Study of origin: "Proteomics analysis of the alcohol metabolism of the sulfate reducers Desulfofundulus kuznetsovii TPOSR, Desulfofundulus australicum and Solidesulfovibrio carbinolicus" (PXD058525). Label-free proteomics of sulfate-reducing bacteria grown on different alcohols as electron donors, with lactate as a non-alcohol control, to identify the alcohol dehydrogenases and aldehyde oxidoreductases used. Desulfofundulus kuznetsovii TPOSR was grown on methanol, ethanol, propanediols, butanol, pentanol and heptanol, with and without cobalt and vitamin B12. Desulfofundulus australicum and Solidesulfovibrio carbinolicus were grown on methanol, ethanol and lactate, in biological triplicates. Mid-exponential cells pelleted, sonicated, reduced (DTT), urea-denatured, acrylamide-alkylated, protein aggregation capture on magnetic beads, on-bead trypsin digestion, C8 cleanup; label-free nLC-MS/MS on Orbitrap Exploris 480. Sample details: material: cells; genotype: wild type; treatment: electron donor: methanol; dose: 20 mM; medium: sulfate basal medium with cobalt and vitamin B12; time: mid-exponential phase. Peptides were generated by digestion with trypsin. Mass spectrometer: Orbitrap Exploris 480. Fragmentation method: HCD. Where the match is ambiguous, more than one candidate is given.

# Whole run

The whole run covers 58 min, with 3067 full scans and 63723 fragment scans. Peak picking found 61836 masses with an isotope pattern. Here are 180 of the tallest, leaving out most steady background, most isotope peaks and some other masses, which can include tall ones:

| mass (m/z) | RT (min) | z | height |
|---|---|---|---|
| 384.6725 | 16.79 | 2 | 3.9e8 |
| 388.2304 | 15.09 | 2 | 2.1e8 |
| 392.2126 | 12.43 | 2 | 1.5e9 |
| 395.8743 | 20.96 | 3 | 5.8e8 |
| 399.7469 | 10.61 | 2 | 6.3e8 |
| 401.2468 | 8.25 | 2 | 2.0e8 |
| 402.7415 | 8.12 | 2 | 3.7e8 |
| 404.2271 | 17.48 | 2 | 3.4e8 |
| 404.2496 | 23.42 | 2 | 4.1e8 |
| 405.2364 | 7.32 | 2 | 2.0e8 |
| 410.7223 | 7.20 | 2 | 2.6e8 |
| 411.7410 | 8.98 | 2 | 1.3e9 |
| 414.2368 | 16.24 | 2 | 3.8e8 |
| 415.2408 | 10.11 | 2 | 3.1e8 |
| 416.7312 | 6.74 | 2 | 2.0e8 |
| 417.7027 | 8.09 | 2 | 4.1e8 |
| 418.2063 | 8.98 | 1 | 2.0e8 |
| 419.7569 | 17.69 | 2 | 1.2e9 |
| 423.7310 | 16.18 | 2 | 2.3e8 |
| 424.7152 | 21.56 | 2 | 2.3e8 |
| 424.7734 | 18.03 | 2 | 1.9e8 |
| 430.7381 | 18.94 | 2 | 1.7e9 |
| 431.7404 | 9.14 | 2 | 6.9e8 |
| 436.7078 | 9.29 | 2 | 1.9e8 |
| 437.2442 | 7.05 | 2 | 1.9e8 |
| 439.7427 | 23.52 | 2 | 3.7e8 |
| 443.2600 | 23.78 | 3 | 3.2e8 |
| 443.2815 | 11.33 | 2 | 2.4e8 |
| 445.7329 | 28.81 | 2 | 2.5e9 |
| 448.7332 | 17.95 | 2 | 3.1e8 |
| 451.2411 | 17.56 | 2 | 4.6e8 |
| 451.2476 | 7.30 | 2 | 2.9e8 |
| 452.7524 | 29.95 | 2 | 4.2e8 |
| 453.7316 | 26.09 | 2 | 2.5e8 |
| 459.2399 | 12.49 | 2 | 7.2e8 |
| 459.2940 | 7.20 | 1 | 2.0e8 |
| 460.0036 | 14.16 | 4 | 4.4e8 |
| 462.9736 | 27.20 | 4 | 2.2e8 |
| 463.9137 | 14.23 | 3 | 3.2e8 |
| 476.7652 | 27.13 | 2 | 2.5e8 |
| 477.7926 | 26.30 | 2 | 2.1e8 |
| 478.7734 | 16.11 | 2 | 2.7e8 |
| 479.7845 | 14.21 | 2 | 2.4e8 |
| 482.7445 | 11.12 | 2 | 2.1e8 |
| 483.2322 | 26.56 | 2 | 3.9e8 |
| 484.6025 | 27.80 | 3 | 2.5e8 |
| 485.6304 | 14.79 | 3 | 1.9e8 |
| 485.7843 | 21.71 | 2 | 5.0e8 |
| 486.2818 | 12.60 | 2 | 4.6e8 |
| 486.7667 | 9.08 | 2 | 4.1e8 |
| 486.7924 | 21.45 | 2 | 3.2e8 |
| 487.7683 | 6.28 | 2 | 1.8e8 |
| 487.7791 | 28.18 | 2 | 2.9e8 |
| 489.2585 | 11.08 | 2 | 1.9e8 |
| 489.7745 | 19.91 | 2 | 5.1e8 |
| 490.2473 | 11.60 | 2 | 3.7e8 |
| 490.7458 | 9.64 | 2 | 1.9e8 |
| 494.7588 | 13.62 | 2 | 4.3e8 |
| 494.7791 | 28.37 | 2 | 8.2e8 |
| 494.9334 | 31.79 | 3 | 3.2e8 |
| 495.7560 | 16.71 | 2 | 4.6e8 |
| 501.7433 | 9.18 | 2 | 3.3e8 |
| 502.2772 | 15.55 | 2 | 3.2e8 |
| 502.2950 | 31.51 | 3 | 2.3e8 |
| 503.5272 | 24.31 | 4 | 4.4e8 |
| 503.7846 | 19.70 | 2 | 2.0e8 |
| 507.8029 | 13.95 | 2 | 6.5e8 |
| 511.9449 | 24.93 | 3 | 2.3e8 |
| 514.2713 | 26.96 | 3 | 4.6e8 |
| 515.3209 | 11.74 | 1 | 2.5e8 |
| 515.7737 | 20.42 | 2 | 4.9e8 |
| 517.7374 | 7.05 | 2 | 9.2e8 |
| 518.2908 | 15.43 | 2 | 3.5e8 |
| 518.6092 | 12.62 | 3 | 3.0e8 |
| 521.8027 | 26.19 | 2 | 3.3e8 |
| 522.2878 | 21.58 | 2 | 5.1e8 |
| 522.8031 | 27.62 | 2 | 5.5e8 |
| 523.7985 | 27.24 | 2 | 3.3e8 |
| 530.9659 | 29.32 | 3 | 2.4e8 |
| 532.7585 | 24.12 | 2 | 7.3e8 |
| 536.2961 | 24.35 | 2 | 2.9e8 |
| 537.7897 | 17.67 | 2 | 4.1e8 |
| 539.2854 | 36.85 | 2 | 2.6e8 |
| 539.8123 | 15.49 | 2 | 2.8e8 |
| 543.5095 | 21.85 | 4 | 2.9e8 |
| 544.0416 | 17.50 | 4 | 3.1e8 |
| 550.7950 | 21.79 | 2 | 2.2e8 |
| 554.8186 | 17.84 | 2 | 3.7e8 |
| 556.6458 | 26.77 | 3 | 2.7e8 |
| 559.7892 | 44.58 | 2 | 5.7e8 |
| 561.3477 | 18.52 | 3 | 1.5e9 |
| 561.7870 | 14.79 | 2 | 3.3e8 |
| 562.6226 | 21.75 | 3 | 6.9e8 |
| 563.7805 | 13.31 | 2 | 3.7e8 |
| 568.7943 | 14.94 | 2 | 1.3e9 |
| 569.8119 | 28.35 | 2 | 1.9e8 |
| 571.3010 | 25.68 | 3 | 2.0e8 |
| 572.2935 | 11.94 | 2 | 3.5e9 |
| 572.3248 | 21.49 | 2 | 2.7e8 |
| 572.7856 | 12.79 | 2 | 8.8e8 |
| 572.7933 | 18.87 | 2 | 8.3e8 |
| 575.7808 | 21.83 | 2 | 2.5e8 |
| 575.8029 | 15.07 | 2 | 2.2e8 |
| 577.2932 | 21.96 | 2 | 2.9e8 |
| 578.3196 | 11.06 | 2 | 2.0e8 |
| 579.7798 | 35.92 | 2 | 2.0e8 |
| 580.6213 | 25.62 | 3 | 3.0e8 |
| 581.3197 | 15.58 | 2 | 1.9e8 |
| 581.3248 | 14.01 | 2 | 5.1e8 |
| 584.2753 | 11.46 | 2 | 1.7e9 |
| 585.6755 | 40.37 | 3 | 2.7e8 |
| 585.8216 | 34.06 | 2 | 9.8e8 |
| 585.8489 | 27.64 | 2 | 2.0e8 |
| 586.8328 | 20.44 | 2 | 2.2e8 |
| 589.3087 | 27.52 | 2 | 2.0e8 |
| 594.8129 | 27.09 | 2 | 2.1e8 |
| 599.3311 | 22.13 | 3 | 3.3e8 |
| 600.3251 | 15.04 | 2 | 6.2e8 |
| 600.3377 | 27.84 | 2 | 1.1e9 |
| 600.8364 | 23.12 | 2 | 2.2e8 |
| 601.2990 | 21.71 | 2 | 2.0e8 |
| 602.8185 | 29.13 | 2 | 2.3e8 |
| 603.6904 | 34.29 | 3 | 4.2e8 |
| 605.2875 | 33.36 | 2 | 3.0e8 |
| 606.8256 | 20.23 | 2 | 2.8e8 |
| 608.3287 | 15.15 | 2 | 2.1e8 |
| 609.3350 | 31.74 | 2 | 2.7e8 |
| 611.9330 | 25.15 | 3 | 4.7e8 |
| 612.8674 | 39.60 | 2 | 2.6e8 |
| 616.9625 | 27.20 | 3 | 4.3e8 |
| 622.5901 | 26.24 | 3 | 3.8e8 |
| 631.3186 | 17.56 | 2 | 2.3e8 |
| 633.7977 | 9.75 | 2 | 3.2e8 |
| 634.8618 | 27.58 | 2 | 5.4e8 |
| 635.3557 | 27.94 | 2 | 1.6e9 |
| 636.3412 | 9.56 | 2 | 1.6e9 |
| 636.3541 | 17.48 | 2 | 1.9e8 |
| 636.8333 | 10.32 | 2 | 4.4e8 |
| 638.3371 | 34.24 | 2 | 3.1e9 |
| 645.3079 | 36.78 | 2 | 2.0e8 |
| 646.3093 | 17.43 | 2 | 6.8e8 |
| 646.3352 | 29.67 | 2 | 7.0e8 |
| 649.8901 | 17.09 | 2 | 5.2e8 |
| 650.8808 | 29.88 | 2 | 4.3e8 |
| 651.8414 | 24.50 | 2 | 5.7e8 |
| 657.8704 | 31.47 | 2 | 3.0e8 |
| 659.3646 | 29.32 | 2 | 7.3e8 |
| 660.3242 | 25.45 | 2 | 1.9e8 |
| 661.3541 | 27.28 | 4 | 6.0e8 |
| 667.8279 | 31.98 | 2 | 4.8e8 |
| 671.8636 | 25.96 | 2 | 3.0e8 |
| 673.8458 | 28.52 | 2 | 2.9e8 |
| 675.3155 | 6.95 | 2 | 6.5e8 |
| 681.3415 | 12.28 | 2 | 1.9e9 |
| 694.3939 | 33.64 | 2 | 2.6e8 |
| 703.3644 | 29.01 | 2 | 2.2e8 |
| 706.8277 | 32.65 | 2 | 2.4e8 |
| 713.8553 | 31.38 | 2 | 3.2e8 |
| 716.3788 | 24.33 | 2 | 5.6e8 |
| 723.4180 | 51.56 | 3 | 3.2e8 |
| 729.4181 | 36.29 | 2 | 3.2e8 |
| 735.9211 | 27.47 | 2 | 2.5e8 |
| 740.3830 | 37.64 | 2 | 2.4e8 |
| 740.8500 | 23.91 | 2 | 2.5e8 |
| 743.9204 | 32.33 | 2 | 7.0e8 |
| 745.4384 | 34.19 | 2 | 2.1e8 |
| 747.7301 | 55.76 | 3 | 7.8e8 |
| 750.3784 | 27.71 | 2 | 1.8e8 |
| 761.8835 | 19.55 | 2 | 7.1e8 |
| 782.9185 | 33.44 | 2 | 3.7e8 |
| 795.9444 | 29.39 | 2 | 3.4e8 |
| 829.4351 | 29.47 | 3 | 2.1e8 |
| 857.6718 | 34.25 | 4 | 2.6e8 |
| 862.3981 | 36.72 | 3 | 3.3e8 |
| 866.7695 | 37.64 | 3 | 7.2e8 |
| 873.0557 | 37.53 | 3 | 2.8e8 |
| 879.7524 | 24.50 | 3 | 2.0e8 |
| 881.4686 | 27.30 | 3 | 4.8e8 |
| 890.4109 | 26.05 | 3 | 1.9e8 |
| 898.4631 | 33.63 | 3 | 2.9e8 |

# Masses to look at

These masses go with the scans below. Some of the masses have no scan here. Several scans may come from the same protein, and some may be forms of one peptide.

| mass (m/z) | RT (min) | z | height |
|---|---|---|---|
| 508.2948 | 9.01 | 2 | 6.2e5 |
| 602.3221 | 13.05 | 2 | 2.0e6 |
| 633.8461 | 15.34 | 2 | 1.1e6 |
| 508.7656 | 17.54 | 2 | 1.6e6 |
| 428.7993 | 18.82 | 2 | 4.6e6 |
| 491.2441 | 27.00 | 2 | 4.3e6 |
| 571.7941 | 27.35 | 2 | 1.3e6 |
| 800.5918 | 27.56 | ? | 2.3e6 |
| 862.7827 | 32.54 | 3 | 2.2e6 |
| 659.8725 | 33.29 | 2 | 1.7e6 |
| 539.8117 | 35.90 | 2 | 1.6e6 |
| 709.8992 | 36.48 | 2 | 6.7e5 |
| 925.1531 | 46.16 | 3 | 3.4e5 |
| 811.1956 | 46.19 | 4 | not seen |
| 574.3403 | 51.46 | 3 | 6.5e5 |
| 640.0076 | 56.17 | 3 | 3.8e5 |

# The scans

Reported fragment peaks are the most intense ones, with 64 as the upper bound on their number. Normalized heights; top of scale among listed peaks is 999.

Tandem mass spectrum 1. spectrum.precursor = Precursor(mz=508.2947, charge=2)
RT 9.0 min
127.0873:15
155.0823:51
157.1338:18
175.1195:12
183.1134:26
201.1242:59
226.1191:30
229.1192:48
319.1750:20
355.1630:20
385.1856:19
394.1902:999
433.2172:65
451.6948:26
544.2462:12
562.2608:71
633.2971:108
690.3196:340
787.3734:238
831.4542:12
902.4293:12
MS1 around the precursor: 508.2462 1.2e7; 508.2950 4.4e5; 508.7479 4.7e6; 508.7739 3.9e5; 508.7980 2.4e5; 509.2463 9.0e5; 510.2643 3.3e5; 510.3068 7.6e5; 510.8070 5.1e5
Candidate peptides:
1) LAEEGKIQK 60%
2) anything else 40%
Matched peaks: 831.4542 -> y7, 157.1338 -> a2
Likely interfering peptide: LDPGAENSGR (2+, m/z 508.25): 175.1195 -> y1, 229.1192 -> b2, 319.1750 -> y3, 433.2172 -> y4, 562.2608 -> y5, 633.2971 -> y6, 690.3196 -> y7, 787.3734 -> y8

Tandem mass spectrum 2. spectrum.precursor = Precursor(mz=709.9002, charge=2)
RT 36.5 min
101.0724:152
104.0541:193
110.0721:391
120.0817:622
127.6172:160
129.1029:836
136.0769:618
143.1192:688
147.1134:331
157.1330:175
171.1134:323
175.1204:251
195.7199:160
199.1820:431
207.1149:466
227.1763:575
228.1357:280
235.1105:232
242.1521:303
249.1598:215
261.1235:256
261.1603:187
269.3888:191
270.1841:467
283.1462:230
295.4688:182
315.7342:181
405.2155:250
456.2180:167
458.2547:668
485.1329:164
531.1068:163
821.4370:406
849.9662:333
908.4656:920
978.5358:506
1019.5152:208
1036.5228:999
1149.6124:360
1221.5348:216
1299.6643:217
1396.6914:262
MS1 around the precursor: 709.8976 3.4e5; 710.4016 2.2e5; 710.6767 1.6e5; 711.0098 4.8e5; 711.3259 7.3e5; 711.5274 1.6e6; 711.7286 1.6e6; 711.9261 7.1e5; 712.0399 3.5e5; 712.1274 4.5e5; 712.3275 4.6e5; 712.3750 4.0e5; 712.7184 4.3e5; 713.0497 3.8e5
Candidate peptides:
1) VGIIQSSYIPWR 98%
Matched peaks: 175.1204 -> y1, 458.2547 -> y3, 821.4370 -> y6, 908.4656 -> y7, 1036.5228 -> y8, 1149.6124 -> y9, 270.1841 -> b3, 129.1029 -> a2, 101.0724 -> imm. Q, 136.0769 -> imm. Y

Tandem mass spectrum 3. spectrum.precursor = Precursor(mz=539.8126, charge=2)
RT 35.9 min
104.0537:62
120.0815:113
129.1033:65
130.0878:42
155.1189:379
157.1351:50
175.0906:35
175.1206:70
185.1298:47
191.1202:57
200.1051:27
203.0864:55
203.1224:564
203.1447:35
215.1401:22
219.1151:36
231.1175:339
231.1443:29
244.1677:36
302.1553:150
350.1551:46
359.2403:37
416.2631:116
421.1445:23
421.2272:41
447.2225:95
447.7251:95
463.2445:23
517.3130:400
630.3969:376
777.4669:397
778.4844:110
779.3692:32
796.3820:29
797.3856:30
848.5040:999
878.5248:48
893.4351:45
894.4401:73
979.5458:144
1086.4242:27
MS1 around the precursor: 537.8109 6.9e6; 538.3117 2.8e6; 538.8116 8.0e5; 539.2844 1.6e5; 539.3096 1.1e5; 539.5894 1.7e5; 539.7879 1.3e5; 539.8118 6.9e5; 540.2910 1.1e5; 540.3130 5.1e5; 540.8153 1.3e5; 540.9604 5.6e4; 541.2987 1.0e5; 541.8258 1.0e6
Candidate peptides:
1) VMAFLTGLAR 99%
Matched peaks: 175.1206 -> y1, 359.2403 -> y3, 416.2631 -> y4, 517.3130 -> y5, 630.3969 -> y6, 777.4669 -> y7, 848.5040 -> y8, 979.5458 -> y9, 231.1175 -> b2, 302.1553 -> b3, 203.1224 -> a2, 157.1351 -> int(LA-CO), 175.0906 -> int(MA-CO), 185.1298 -> int(LA), 191.1202 -> int(AF-CO), 203.0864 -> int(MA), 215.1401 -> int(LT), 219.1151 -> int(AF), 350.1551 -> int(MAF), 104.0537 -> imm. M, 120.0815 -> imm. F

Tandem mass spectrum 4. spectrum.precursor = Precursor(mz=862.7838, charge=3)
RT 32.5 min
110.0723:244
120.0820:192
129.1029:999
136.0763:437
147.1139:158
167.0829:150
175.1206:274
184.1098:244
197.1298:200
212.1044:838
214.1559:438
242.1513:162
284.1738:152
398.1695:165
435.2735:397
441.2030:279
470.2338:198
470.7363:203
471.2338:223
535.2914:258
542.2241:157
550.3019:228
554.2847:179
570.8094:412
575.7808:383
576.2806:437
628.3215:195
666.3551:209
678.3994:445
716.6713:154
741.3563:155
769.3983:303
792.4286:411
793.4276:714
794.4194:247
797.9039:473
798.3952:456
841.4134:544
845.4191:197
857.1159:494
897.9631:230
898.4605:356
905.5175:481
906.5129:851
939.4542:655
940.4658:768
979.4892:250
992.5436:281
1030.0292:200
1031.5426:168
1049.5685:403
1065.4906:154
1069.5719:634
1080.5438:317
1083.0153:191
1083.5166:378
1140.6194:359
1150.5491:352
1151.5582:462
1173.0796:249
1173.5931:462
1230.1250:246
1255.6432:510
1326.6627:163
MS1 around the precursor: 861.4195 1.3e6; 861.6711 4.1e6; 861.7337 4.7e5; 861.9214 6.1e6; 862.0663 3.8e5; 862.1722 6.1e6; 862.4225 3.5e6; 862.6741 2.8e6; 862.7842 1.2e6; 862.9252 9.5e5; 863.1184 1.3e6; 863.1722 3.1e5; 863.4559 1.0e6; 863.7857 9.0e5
Candidate peptides:
1) KLNATTYLSGPNADAYLDKDLFR 99%
Matched peaks: 175.1206 -> y1, 435.2735 -> y3, 550.3019 -> y4, 678.3994 -> y5, 793.4276 -> y6, 906.5129 -> y7, 1069.5719 -> y8, 535.2914 -> y8^2, 1140.6194 -> y9, 570.8094 -> y9^2, 1255.6432 -> y10, 628.3215 -> y10^2, 1326.6627 -> y11, 769.3983 -> y13^2, 797.9039 -> y14^2, 841.4134 -> y15^2, 897.9631 -> y16^2, 979.4892 -> y17^2, 1030.0292 -> y18^2, 1080.5438 -> y19^2, 1173.0796 -> y21^2, 792.4286 -> b7, 905.5175 -> b8, 992.5436 -> b9, 1049.5685 -> b10, 666.3551 -> b13^2, 857.1159 -> precursor-NH3^3, 184.1098 -> int(PN-CO), 212.1044 -> int(PN), 398.1695 -> int(PNAD), 120.0820 -> imm. F, 136.0763 -> imm. Y, 898.4605 -> y16^2 iso1

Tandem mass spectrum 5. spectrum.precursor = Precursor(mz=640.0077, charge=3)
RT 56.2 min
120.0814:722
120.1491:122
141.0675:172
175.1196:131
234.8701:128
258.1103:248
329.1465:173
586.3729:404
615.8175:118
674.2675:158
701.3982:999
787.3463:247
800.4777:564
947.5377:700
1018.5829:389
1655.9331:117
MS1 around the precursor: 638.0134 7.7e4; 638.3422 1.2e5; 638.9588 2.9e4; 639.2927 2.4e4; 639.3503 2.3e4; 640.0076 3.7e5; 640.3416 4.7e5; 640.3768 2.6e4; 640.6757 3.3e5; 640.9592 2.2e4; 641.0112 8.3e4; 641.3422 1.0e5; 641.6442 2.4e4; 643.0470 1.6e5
Candidate peptides:
1) ADAAESELLAFVDNALLR 99%
Matched peaks: 175.1196 -> y1, 586.3729 -> y5, 701.3982 -> y6, 800.4777 -> y7, 947.5377 -> y8, 1018.5829 -> y9, 258.1103 -> b3, 329.1465 -> b4, 674.2675 -> b7, 787.3463 -> b8, 120.0814 -> imm. F

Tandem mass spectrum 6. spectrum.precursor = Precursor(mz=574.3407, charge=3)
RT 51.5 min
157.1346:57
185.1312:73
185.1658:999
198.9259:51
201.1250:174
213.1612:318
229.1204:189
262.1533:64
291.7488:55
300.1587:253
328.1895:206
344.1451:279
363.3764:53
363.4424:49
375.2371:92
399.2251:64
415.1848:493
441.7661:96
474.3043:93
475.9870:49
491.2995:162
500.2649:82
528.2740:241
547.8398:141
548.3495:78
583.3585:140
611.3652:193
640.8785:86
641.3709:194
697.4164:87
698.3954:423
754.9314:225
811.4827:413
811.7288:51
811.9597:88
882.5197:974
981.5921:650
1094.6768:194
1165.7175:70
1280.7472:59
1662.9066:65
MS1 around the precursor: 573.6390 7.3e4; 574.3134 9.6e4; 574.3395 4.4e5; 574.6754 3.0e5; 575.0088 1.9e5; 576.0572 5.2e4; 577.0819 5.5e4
Candidate peptides:
1) VLDLDALVALSHVLSR 99%
Matched peaks: 262.1533 -> y2, 375.2371 -> y3, 474.3043 -> y4, 611.3652 -> y5, 698.3954 -> y6, 811.4827 -> y7, 882.5197 -> y8, 441.7661 -> y8^2, 981.5921 -> y9, 491.2995 -> y9^2, 1094.6768 -> y10, 547.8398 -> y10^2, 1165.7175 -> y11, 583.3585 -> y11^2, 1280.7472 -> y12, 640.8785 -> y12^2, 697.4164 -> y13^2, 754.9314 -> y14^2, 213.1612 -> b2, 328.1895 -> b3, 185.1658 -> a2, 157.1346 -> int(AL-CO), 185.1312 -> int(AL), 201.1250 -> int(LS), 229.1204 -> int(LD), 300.1587 -> int(LDA), 344.1451 -> int(DLD), 399.2251 -> int(DALV), 415.1848 -> int(DLDA)

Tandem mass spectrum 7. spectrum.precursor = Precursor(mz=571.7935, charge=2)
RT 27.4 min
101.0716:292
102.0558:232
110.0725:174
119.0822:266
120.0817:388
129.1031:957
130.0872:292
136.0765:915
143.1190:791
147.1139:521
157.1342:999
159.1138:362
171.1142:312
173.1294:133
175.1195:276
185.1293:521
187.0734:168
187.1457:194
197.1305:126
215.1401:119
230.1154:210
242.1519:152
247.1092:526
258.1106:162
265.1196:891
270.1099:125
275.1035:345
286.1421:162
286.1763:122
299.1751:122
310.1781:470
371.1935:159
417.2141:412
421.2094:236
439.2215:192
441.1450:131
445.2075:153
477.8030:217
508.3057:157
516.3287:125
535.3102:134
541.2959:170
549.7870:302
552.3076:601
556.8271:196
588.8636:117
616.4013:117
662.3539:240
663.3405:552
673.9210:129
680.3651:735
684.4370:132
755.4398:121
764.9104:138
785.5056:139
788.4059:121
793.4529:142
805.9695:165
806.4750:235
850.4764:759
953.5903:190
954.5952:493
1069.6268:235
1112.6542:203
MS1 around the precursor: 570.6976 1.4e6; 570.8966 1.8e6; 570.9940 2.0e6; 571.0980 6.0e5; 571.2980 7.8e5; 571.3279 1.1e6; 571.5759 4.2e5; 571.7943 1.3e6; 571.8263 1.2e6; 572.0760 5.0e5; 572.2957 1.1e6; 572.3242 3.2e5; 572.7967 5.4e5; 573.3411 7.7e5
Candidate peptides:
1) EYGIQLEYK 99%
Matched peaks: 147.1139 -> y1, 310.1781 -> y2, 439.2215 -> y3, 552.3076 -> y4, 680.3651 -> y5, 793.4529 -> y6, 850.4764 -> y7, 129.1031 -> y1-H2O, 130.0872 -> y1-NH3, 421.2094 -> y3-H2O, 662.3539 -> y5-H2O, 663.3405 -> y5-NH3, 275.1035 -> b2-H2O, 445.2075 -> b4-H2O, 102.0558 -> a1, 265.1196 -> a2, 299.1751 -> int(GIQ), 371.1935 -> int(QLE), 101.0716 -> imm. Q, 136.0765 -> imm. Y

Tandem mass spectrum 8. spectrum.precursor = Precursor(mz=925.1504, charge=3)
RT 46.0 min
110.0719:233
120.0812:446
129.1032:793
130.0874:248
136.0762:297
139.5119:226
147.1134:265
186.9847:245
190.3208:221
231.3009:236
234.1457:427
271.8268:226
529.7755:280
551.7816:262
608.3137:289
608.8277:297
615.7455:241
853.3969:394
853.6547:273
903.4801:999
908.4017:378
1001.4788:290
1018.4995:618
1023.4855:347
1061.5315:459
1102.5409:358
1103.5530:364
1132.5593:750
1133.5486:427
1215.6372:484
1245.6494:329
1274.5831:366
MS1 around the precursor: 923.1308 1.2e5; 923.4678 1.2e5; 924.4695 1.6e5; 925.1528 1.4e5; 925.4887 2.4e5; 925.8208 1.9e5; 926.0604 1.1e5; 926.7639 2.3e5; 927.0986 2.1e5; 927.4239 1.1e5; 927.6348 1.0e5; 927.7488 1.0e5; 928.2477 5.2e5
Candidate peptides:
1) KSPNFNIATELLAEINDPEQTTISK 90%
Matched peaks: 147.1134 -> y1, 234.1457 -> y2, 903.4801 -> y8, 1018.4995 -> y9, 1132.5593 -> y10, 1245.6494 -> y11, 1102.5409 -> b10, 551.7816 -> b10^2, 1215.6372 -> b11, 608.3137 -> b11^2, 129.1032 -> y1-H2O, 130.0874 -> y1-NH3, 1001.4788 -> y9-NH3, 120.0812 -> imm. F, 1103.5530 -> b10 iso1

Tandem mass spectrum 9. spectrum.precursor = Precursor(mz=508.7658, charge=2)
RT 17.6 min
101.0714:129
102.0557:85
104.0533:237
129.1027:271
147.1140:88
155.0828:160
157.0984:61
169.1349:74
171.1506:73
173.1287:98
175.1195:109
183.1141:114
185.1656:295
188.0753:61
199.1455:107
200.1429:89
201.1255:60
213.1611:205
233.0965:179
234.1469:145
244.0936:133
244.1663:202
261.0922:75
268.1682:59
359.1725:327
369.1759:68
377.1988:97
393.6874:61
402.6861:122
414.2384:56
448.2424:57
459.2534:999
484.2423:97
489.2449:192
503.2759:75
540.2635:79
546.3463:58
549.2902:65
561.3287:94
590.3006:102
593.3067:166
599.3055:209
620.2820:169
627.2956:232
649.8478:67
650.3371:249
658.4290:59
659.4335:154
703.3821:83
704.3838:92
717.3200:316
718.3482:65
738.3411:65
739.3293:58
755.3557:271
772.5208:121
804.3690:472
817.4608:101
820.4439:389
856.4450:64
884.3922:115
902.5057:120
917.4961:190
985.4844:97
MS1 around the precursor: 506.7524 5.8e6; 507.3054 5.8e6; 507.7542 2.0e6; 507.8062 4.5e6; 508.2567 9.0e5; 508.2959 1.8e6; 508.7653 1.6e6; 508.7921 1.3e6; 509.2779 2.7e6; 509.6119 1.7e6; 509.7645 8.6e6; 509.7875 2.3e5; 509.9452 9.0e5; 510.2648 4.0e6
Candidate peptides:
1) VLSPMGDAAR 99%
Matched peaks: 175.1195 -> y1, 489.2449 -> y5, 620.2820 -> y6, 359.1725 -> y7^2, 804.3690 -> y8, 402.6861 -> y8^2, 213.1611 -> b2, 393.6874 -> y8-H2O^2, 185.1656 -> a2, 244.0936 -> int(GDA), 104.0533 -> imm. M
Likely interfering peptide: VPGITSVESK (2+, m/z 508.79): 147.1140 -> y1, 234.1469 -> y2, 549.2902 -> y5, 650.3371 -> y6, 820.4439 -> y8, 917.4961 -> y9

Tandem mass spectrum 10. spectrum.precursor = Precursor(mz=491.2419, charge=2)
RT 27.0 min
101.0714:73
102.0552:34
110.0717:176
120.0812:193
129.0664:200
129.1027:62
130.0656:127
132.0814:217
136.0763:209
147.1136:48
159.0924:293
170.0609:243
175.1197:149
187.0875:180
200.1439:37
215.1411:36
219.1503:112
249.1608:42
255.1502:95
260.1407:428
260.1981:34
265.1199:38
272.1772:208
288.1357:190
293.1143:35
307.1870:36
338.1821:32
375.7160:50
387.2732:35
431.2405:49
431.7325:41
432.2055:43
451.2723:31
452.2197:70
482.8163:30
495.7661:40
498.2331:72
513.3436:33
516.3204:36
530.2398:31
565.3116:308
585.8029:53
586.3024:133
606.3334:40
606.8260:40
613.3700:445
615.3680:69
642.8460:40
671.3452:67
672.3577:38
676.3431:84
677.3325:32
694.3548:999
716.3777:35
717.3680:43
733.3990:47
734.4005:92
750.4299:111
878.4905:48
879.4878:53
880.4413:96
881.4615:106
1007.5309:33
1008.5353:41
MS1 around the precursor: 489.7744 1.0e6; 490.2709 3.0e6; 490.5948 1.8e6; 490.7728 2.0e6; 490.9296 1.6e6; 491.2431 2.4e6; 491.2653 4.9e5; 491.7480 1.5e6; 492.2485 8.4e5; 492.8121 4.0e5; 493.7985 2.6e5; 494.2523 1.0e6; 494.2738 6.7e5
Candidate peptides:
1) TWELNYR 90%
Matched peaks: 175.1197 -> y1, 338.1821 -> y2, 565.3116 -> y4, 694.3548 -> y5, 880.4413 -> y6, 288.1357 -> b2, 676.3431 -> y5-H2O, 677.3325 -> y5-NH3, 432.2055 -> y6-NH3^2, 260.1407 -> a2, 102.0552 -> imm. E, 136.0763 -> imm. Y, 159.0924 -> imm. W

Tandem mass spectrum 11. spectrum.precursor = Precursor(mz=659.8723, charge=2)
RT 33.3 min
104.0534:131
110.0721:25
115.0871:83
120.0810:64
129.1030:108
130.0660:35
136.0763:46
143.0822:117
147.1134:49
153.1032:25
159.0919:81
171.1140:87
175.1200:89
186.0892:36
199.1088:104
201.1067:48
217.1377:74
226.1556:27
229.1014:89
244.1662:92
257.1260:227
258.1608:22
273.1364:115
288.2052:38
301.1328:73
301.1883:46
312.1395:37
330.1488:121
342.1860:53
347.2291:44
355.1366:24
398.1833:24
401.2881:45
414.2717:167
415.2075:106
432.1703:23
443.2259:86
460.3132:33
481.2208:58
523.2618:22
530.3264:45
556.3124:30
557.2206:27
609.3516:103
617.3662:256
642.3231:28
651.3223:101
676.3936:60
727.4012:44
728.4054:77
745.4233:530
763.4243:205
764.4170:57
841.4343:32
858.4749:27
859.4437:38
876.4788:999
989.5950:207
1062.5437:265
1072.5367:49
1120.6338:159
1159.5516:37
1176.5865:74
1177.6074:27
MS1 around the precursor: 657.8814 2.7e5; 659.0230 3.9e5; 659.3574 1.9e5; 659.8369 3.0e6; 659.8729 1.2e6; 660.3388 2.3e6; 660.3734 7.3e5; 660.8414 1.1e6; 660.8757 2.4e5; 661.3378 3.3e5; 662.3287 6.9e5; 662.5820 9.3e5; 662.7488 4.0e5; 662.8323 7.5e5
Candidate peptides:
1) TPMILSSELSLK 99%
Matched peaks: 147.1134 -> y1, 347.2291 -> y3, 460.3132 -> y4, 676.3936 -> y6, 763.4243 -> y7, 989.5950 -> y9, 1120.6338 -> y10, 609.3516 -> y11^2, 199.1088 -> b2, 330.1488 -> b3, 443.2259 -> b4, 556.3124 -> b5, 129.1030 -> y1-H2O, 745.4233 -> y7-H2O, 312.1395 -> b3-H2O, 171.1140 -> a2, 342.1860 -> int(PMI), 104.0534 -> imm. M
Likely interfering peptide: AANWMQSELLR (2+, m/z 659.84): 143.0822 -> b2, 175.1200 -> y1, 257.1260 -> b3, 288.2052 -> y2, 401.2881 -> y3, 617.3662 -> y5, 1062.5437 -> y8, 1176.5865 -> y9

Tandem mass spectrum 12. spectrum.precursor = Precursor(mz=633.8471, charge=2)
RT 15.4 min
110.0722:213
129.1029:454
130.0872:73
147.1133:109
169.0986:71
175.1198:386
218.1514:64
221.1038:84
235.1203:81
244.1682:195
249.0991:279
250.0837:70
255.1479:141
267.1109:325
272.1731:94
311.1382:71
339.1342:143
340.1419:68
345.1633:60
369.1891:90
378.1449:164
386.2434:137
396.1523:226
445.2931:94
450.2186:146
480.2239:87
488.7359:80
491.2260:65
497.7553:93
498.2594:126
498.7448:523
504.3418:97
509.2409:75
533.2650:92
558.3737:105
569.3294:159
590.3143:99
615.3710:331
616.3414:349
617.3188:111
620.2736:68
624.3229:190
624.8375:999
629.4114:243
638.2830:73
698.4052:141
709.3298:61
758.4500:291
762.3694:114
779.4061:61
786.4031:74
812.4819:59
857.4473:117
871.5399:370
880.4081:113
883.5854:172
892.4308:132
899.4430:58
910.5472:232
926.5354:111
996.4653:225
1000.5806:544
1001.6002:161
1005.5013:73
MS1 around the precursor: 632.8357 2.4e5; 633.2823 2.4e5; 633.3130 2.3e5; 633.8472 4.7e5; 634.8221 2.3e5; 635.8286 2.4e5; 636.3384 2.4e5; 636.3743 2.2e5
Candidate peptides:
1) EHELEALAAKR 99%
Matched peaks: 175.1198 -> y1, 445.2931 -> y4, 558.3737 -> y5, 629.4114 -> y6, 758.4500 -> y7, 871.5399 -> y8, 1000.5806 -> y9, 569.3294 -> y10^2, 267.1109 -> b2, 396.1523 -> b3, 509.2409 -> b4, 638.2830 -> b5, 249.0991 -> b2-H2O, 378.1449 -> b3-H2O, 491.2260 -> b4-H2O, 620.2736 -> b5-H2O, 624.8375 -> precursor-H2O^2, 110.0722 -> imm. H

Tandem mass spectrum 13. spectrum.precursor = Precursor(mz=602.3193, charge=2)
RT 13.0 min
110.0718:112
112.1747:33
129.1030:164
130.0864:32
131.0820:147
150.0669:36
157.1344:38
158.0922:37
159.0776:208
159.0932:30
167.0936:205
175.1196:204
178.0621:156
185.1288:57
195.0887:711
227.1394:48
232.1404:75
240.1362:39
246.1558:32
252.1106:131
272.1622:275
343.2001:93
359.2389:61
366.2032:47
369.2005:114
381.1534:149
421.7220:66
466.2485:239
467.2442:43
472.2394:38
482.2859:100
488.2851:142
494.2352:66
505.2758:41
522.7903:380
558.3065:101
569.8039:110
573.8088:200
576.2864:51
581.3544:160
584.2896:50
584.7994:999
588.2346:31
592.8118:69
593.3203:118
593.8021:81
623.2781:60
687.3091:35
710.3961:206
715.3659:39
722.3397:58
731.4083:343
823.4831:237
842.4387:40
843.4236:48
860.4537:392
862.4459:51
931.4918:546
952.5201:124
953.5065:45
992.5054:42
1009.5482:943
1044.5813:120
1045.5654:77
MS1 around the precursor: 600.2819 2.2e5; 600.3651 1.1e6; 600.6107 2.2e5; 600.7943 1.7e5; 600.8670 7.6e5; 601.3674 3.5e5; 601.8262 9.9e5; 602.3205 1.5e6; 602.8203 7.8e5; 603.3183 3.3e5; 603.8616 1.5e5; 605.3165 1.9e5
Candidate peptides:
1) GHGELEVIHGR 99%
Matched peaks: 175.1196 -> y1, 232.1404 -> y2, 369.2005 -> y3, 482.2859 -> y4, 581.3544 -> y5, 710.3961 -> y6, 823.4831 -> y7, 952.5201 -> y8, 1009.5482 -> y9, 505.2758 -> y9^2, 573.8088 -> y10^2, 195.0887 -> b2, 252.1106 -> b3, 381.1534 -> b4, 494.2352 -> b5, 623.2781 -> b6, 722.3397 -> b7, 158.0922 -> y1-NH3, 167.0936 -> a2, 593.3203 -> precursor-H2O^2, 593.8021 -> precursor-NH3^2, 110.0718 -> imm. H
Likely interfering peptide: SALAEKDEALR (2+, m/z 601.83): 159.0776 -> b2, 272.1622 -> b3, 343.2001 -> b4, 359.2389 -> y3, 472.2394 -> b5, 488.2851 -> y4, 715.3659 -> b7, 731.4083 -> y6, 860.4537 -> y7, 931.4918 -> y8

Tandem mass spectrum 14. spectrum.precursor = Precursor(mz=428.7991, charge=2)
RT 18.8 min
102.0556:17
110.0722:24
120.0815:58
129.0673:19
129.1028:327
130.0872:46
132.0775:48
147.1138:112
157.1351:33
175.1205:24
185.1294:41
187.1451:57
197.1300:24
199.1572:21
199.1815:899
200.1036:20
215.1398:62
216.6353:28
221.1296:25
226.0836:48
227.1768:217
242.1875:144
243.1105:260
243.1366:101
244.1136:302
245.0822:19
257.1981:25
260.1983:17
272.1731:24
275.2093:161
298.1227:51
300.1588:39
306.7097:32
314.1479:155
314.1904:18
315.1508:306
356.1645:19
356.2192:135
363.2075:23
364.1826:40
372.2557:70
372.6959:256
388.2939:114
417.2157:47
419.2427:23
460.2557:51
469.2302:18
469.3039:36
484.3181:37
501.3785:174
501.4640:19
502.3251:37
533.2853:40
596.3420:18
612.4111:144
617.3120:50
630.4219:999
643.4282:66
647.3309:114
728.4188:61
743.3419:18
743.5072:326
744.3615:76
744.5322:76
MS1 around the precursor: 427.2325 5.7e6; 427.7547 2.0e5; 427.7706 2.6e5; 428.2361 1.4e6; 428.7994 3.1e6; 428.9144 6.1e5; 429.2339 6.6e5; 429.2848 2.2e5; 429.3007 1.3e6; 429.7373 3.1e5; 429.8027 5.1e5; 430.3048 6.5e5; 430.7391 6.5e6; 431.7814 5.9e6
Candidate peptides:
1) LIEILKK 95%
Matched peaks: 147.1138 -> y1, 275.2093 -> y2, 388.2939 -> y3, 501.3785 -> y4, 630.4219 -> y5, 743.5072 -> y6, 372.2557 -> y6^2, 227.1768 -> b2, 356.2192 -> b3, 469.3039 -> b4, 129.1028 -> y1-H2O, 130.0872 -> y1-NH3, 257.1981 -> y2-H2O, 612.4111 -> y5-H2O, 306.7097 -> y5-H2O^2, 199.1815 -> a2, 215.1398 -> int(IE-CO), 242.1875 -> int(LK), 243.1366 -> int(IE), 484.3181 -> int(EILK), 102.0556 -> imm. E

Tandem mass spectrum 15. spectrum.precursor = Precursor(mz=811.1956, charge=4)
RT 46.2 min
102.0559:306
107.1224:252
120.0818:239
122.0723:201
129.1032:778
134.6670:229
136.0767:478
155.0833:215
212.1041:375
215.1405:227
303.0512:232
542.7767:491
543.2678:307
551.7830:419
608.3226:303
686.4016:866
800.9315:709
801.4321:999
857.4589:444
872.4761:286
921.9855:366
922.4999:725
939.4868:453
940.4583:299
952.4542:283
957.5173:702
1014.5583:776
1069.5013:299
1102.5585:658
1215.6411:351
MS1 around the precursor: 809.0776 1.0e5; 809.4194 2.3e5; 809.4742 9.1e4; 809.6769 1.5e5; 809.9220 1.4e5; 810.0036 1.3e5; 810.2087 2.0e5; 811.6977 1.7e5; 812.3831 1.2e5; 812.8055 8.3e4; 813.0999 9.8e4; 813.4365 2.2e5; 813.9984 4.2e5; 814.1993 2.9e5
Relative to scan 8, this peptide measures about 468.32 Da heavier. Recurring here: scan 8's b10, b10^2, b11 and b11^2.
Candidate peptides:
1) KSPNFNIATELLAEINDPEQTTISKLNIK 90%
Matched peaks: 686.4016 -> y12^2, 800.9315 -> y14^2, 857.4589 -> y15^2, 921.9855 -> y16^2, 957.5173 -> y17^2, 801.4321 -> b7, 872.4761 -> b8, 1102.5585 -> b10, 551.7830 -> b10^2, 1215.6411 -> b11, 608.3226 -> b11^2, 129.1032 -> y1-H2O, 542.7767 -> b10-H2O^2, 543.2678 -> b10-NH3^2, 212.1041 -> int(PN), 215.1405 -> int(TI), 102.0559 -> imm. E, 120.0818 -> imm. F

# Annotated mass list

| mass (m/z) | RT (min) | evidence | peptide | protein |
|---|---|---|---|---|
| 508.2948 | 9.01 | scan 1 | LAEEGKIQK (uncertain) | mutS2, if the peptide is right |
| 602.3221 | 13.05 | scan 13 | GHGELEVIHGR | mutS2 |
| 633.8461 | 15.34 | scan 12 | EHELEALAAKR | mutS2 |
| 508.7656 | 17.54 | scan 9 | VLSPMGDAAR | mutS2 |
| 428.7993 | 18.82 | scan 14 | LIEILKK | WbqC family protein (A0A4P6HQJ1) |
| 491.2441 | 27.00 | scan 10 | TWELNYR | WbqC family protein (A0A4P6HQJ1) |
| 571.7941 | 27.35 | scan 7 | EYGIQLEYK | WbqC family protein (A0A4P6HQJ1) |
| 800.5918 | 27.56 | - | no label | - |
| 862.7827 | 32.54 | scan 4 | KLNATTYLSGPNADAYLDKDLFR | WbqC family protein (A0A4P6HQJ1) |
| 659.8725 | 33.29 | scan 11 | TPMILSSELSLK | WbqC family protein (A0A4P6HQJ1) |
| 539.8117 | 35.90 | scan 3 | VMAFLTGLAR | mutS2 |
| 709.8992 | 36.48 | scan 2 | VGIIQSSYIPWR | WbqC family protein (A0A4P6HQJ1) |
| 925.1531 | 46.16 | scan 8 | KSPNFNIATELLAEINDPEQTTISK | WbqC family protein (A0A4P6HQJ1) |
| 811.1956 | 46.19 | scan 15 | KSPNFNIATELLAEINDPEQTTISKLNIK | WbqC family protein (A0A4P6HQJ1) |
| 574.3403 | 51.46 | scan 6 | VLDLDALVALSHVLSR | mutS2 |
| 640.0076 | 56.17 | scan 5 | ADAAESELLAFVDNALLR | mutS2 |

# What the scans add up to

- Scans 2, 4, 7, 8, 10, 11, 14 and 15: 8 peptides of WbqC family protein (C3Y92_20085, A0A4P6HQJ1, Solidesulfovibrio carbinolicus). These scans cover residues 4-15, 86-121, 134-145 and 152-189 of its 236 residues.
- Scans 3, 5, 6, 9, 12 and 13: 6 peptides of Endonuclease MutS2 (mutS2, A0A4P6HK61, Solidesulfovibrio carbinolicus). These scans cover residues 33-42, 83-98, 247-256, 533-543 and 705-733 of its 773 residues. Scan 1 may belong here too.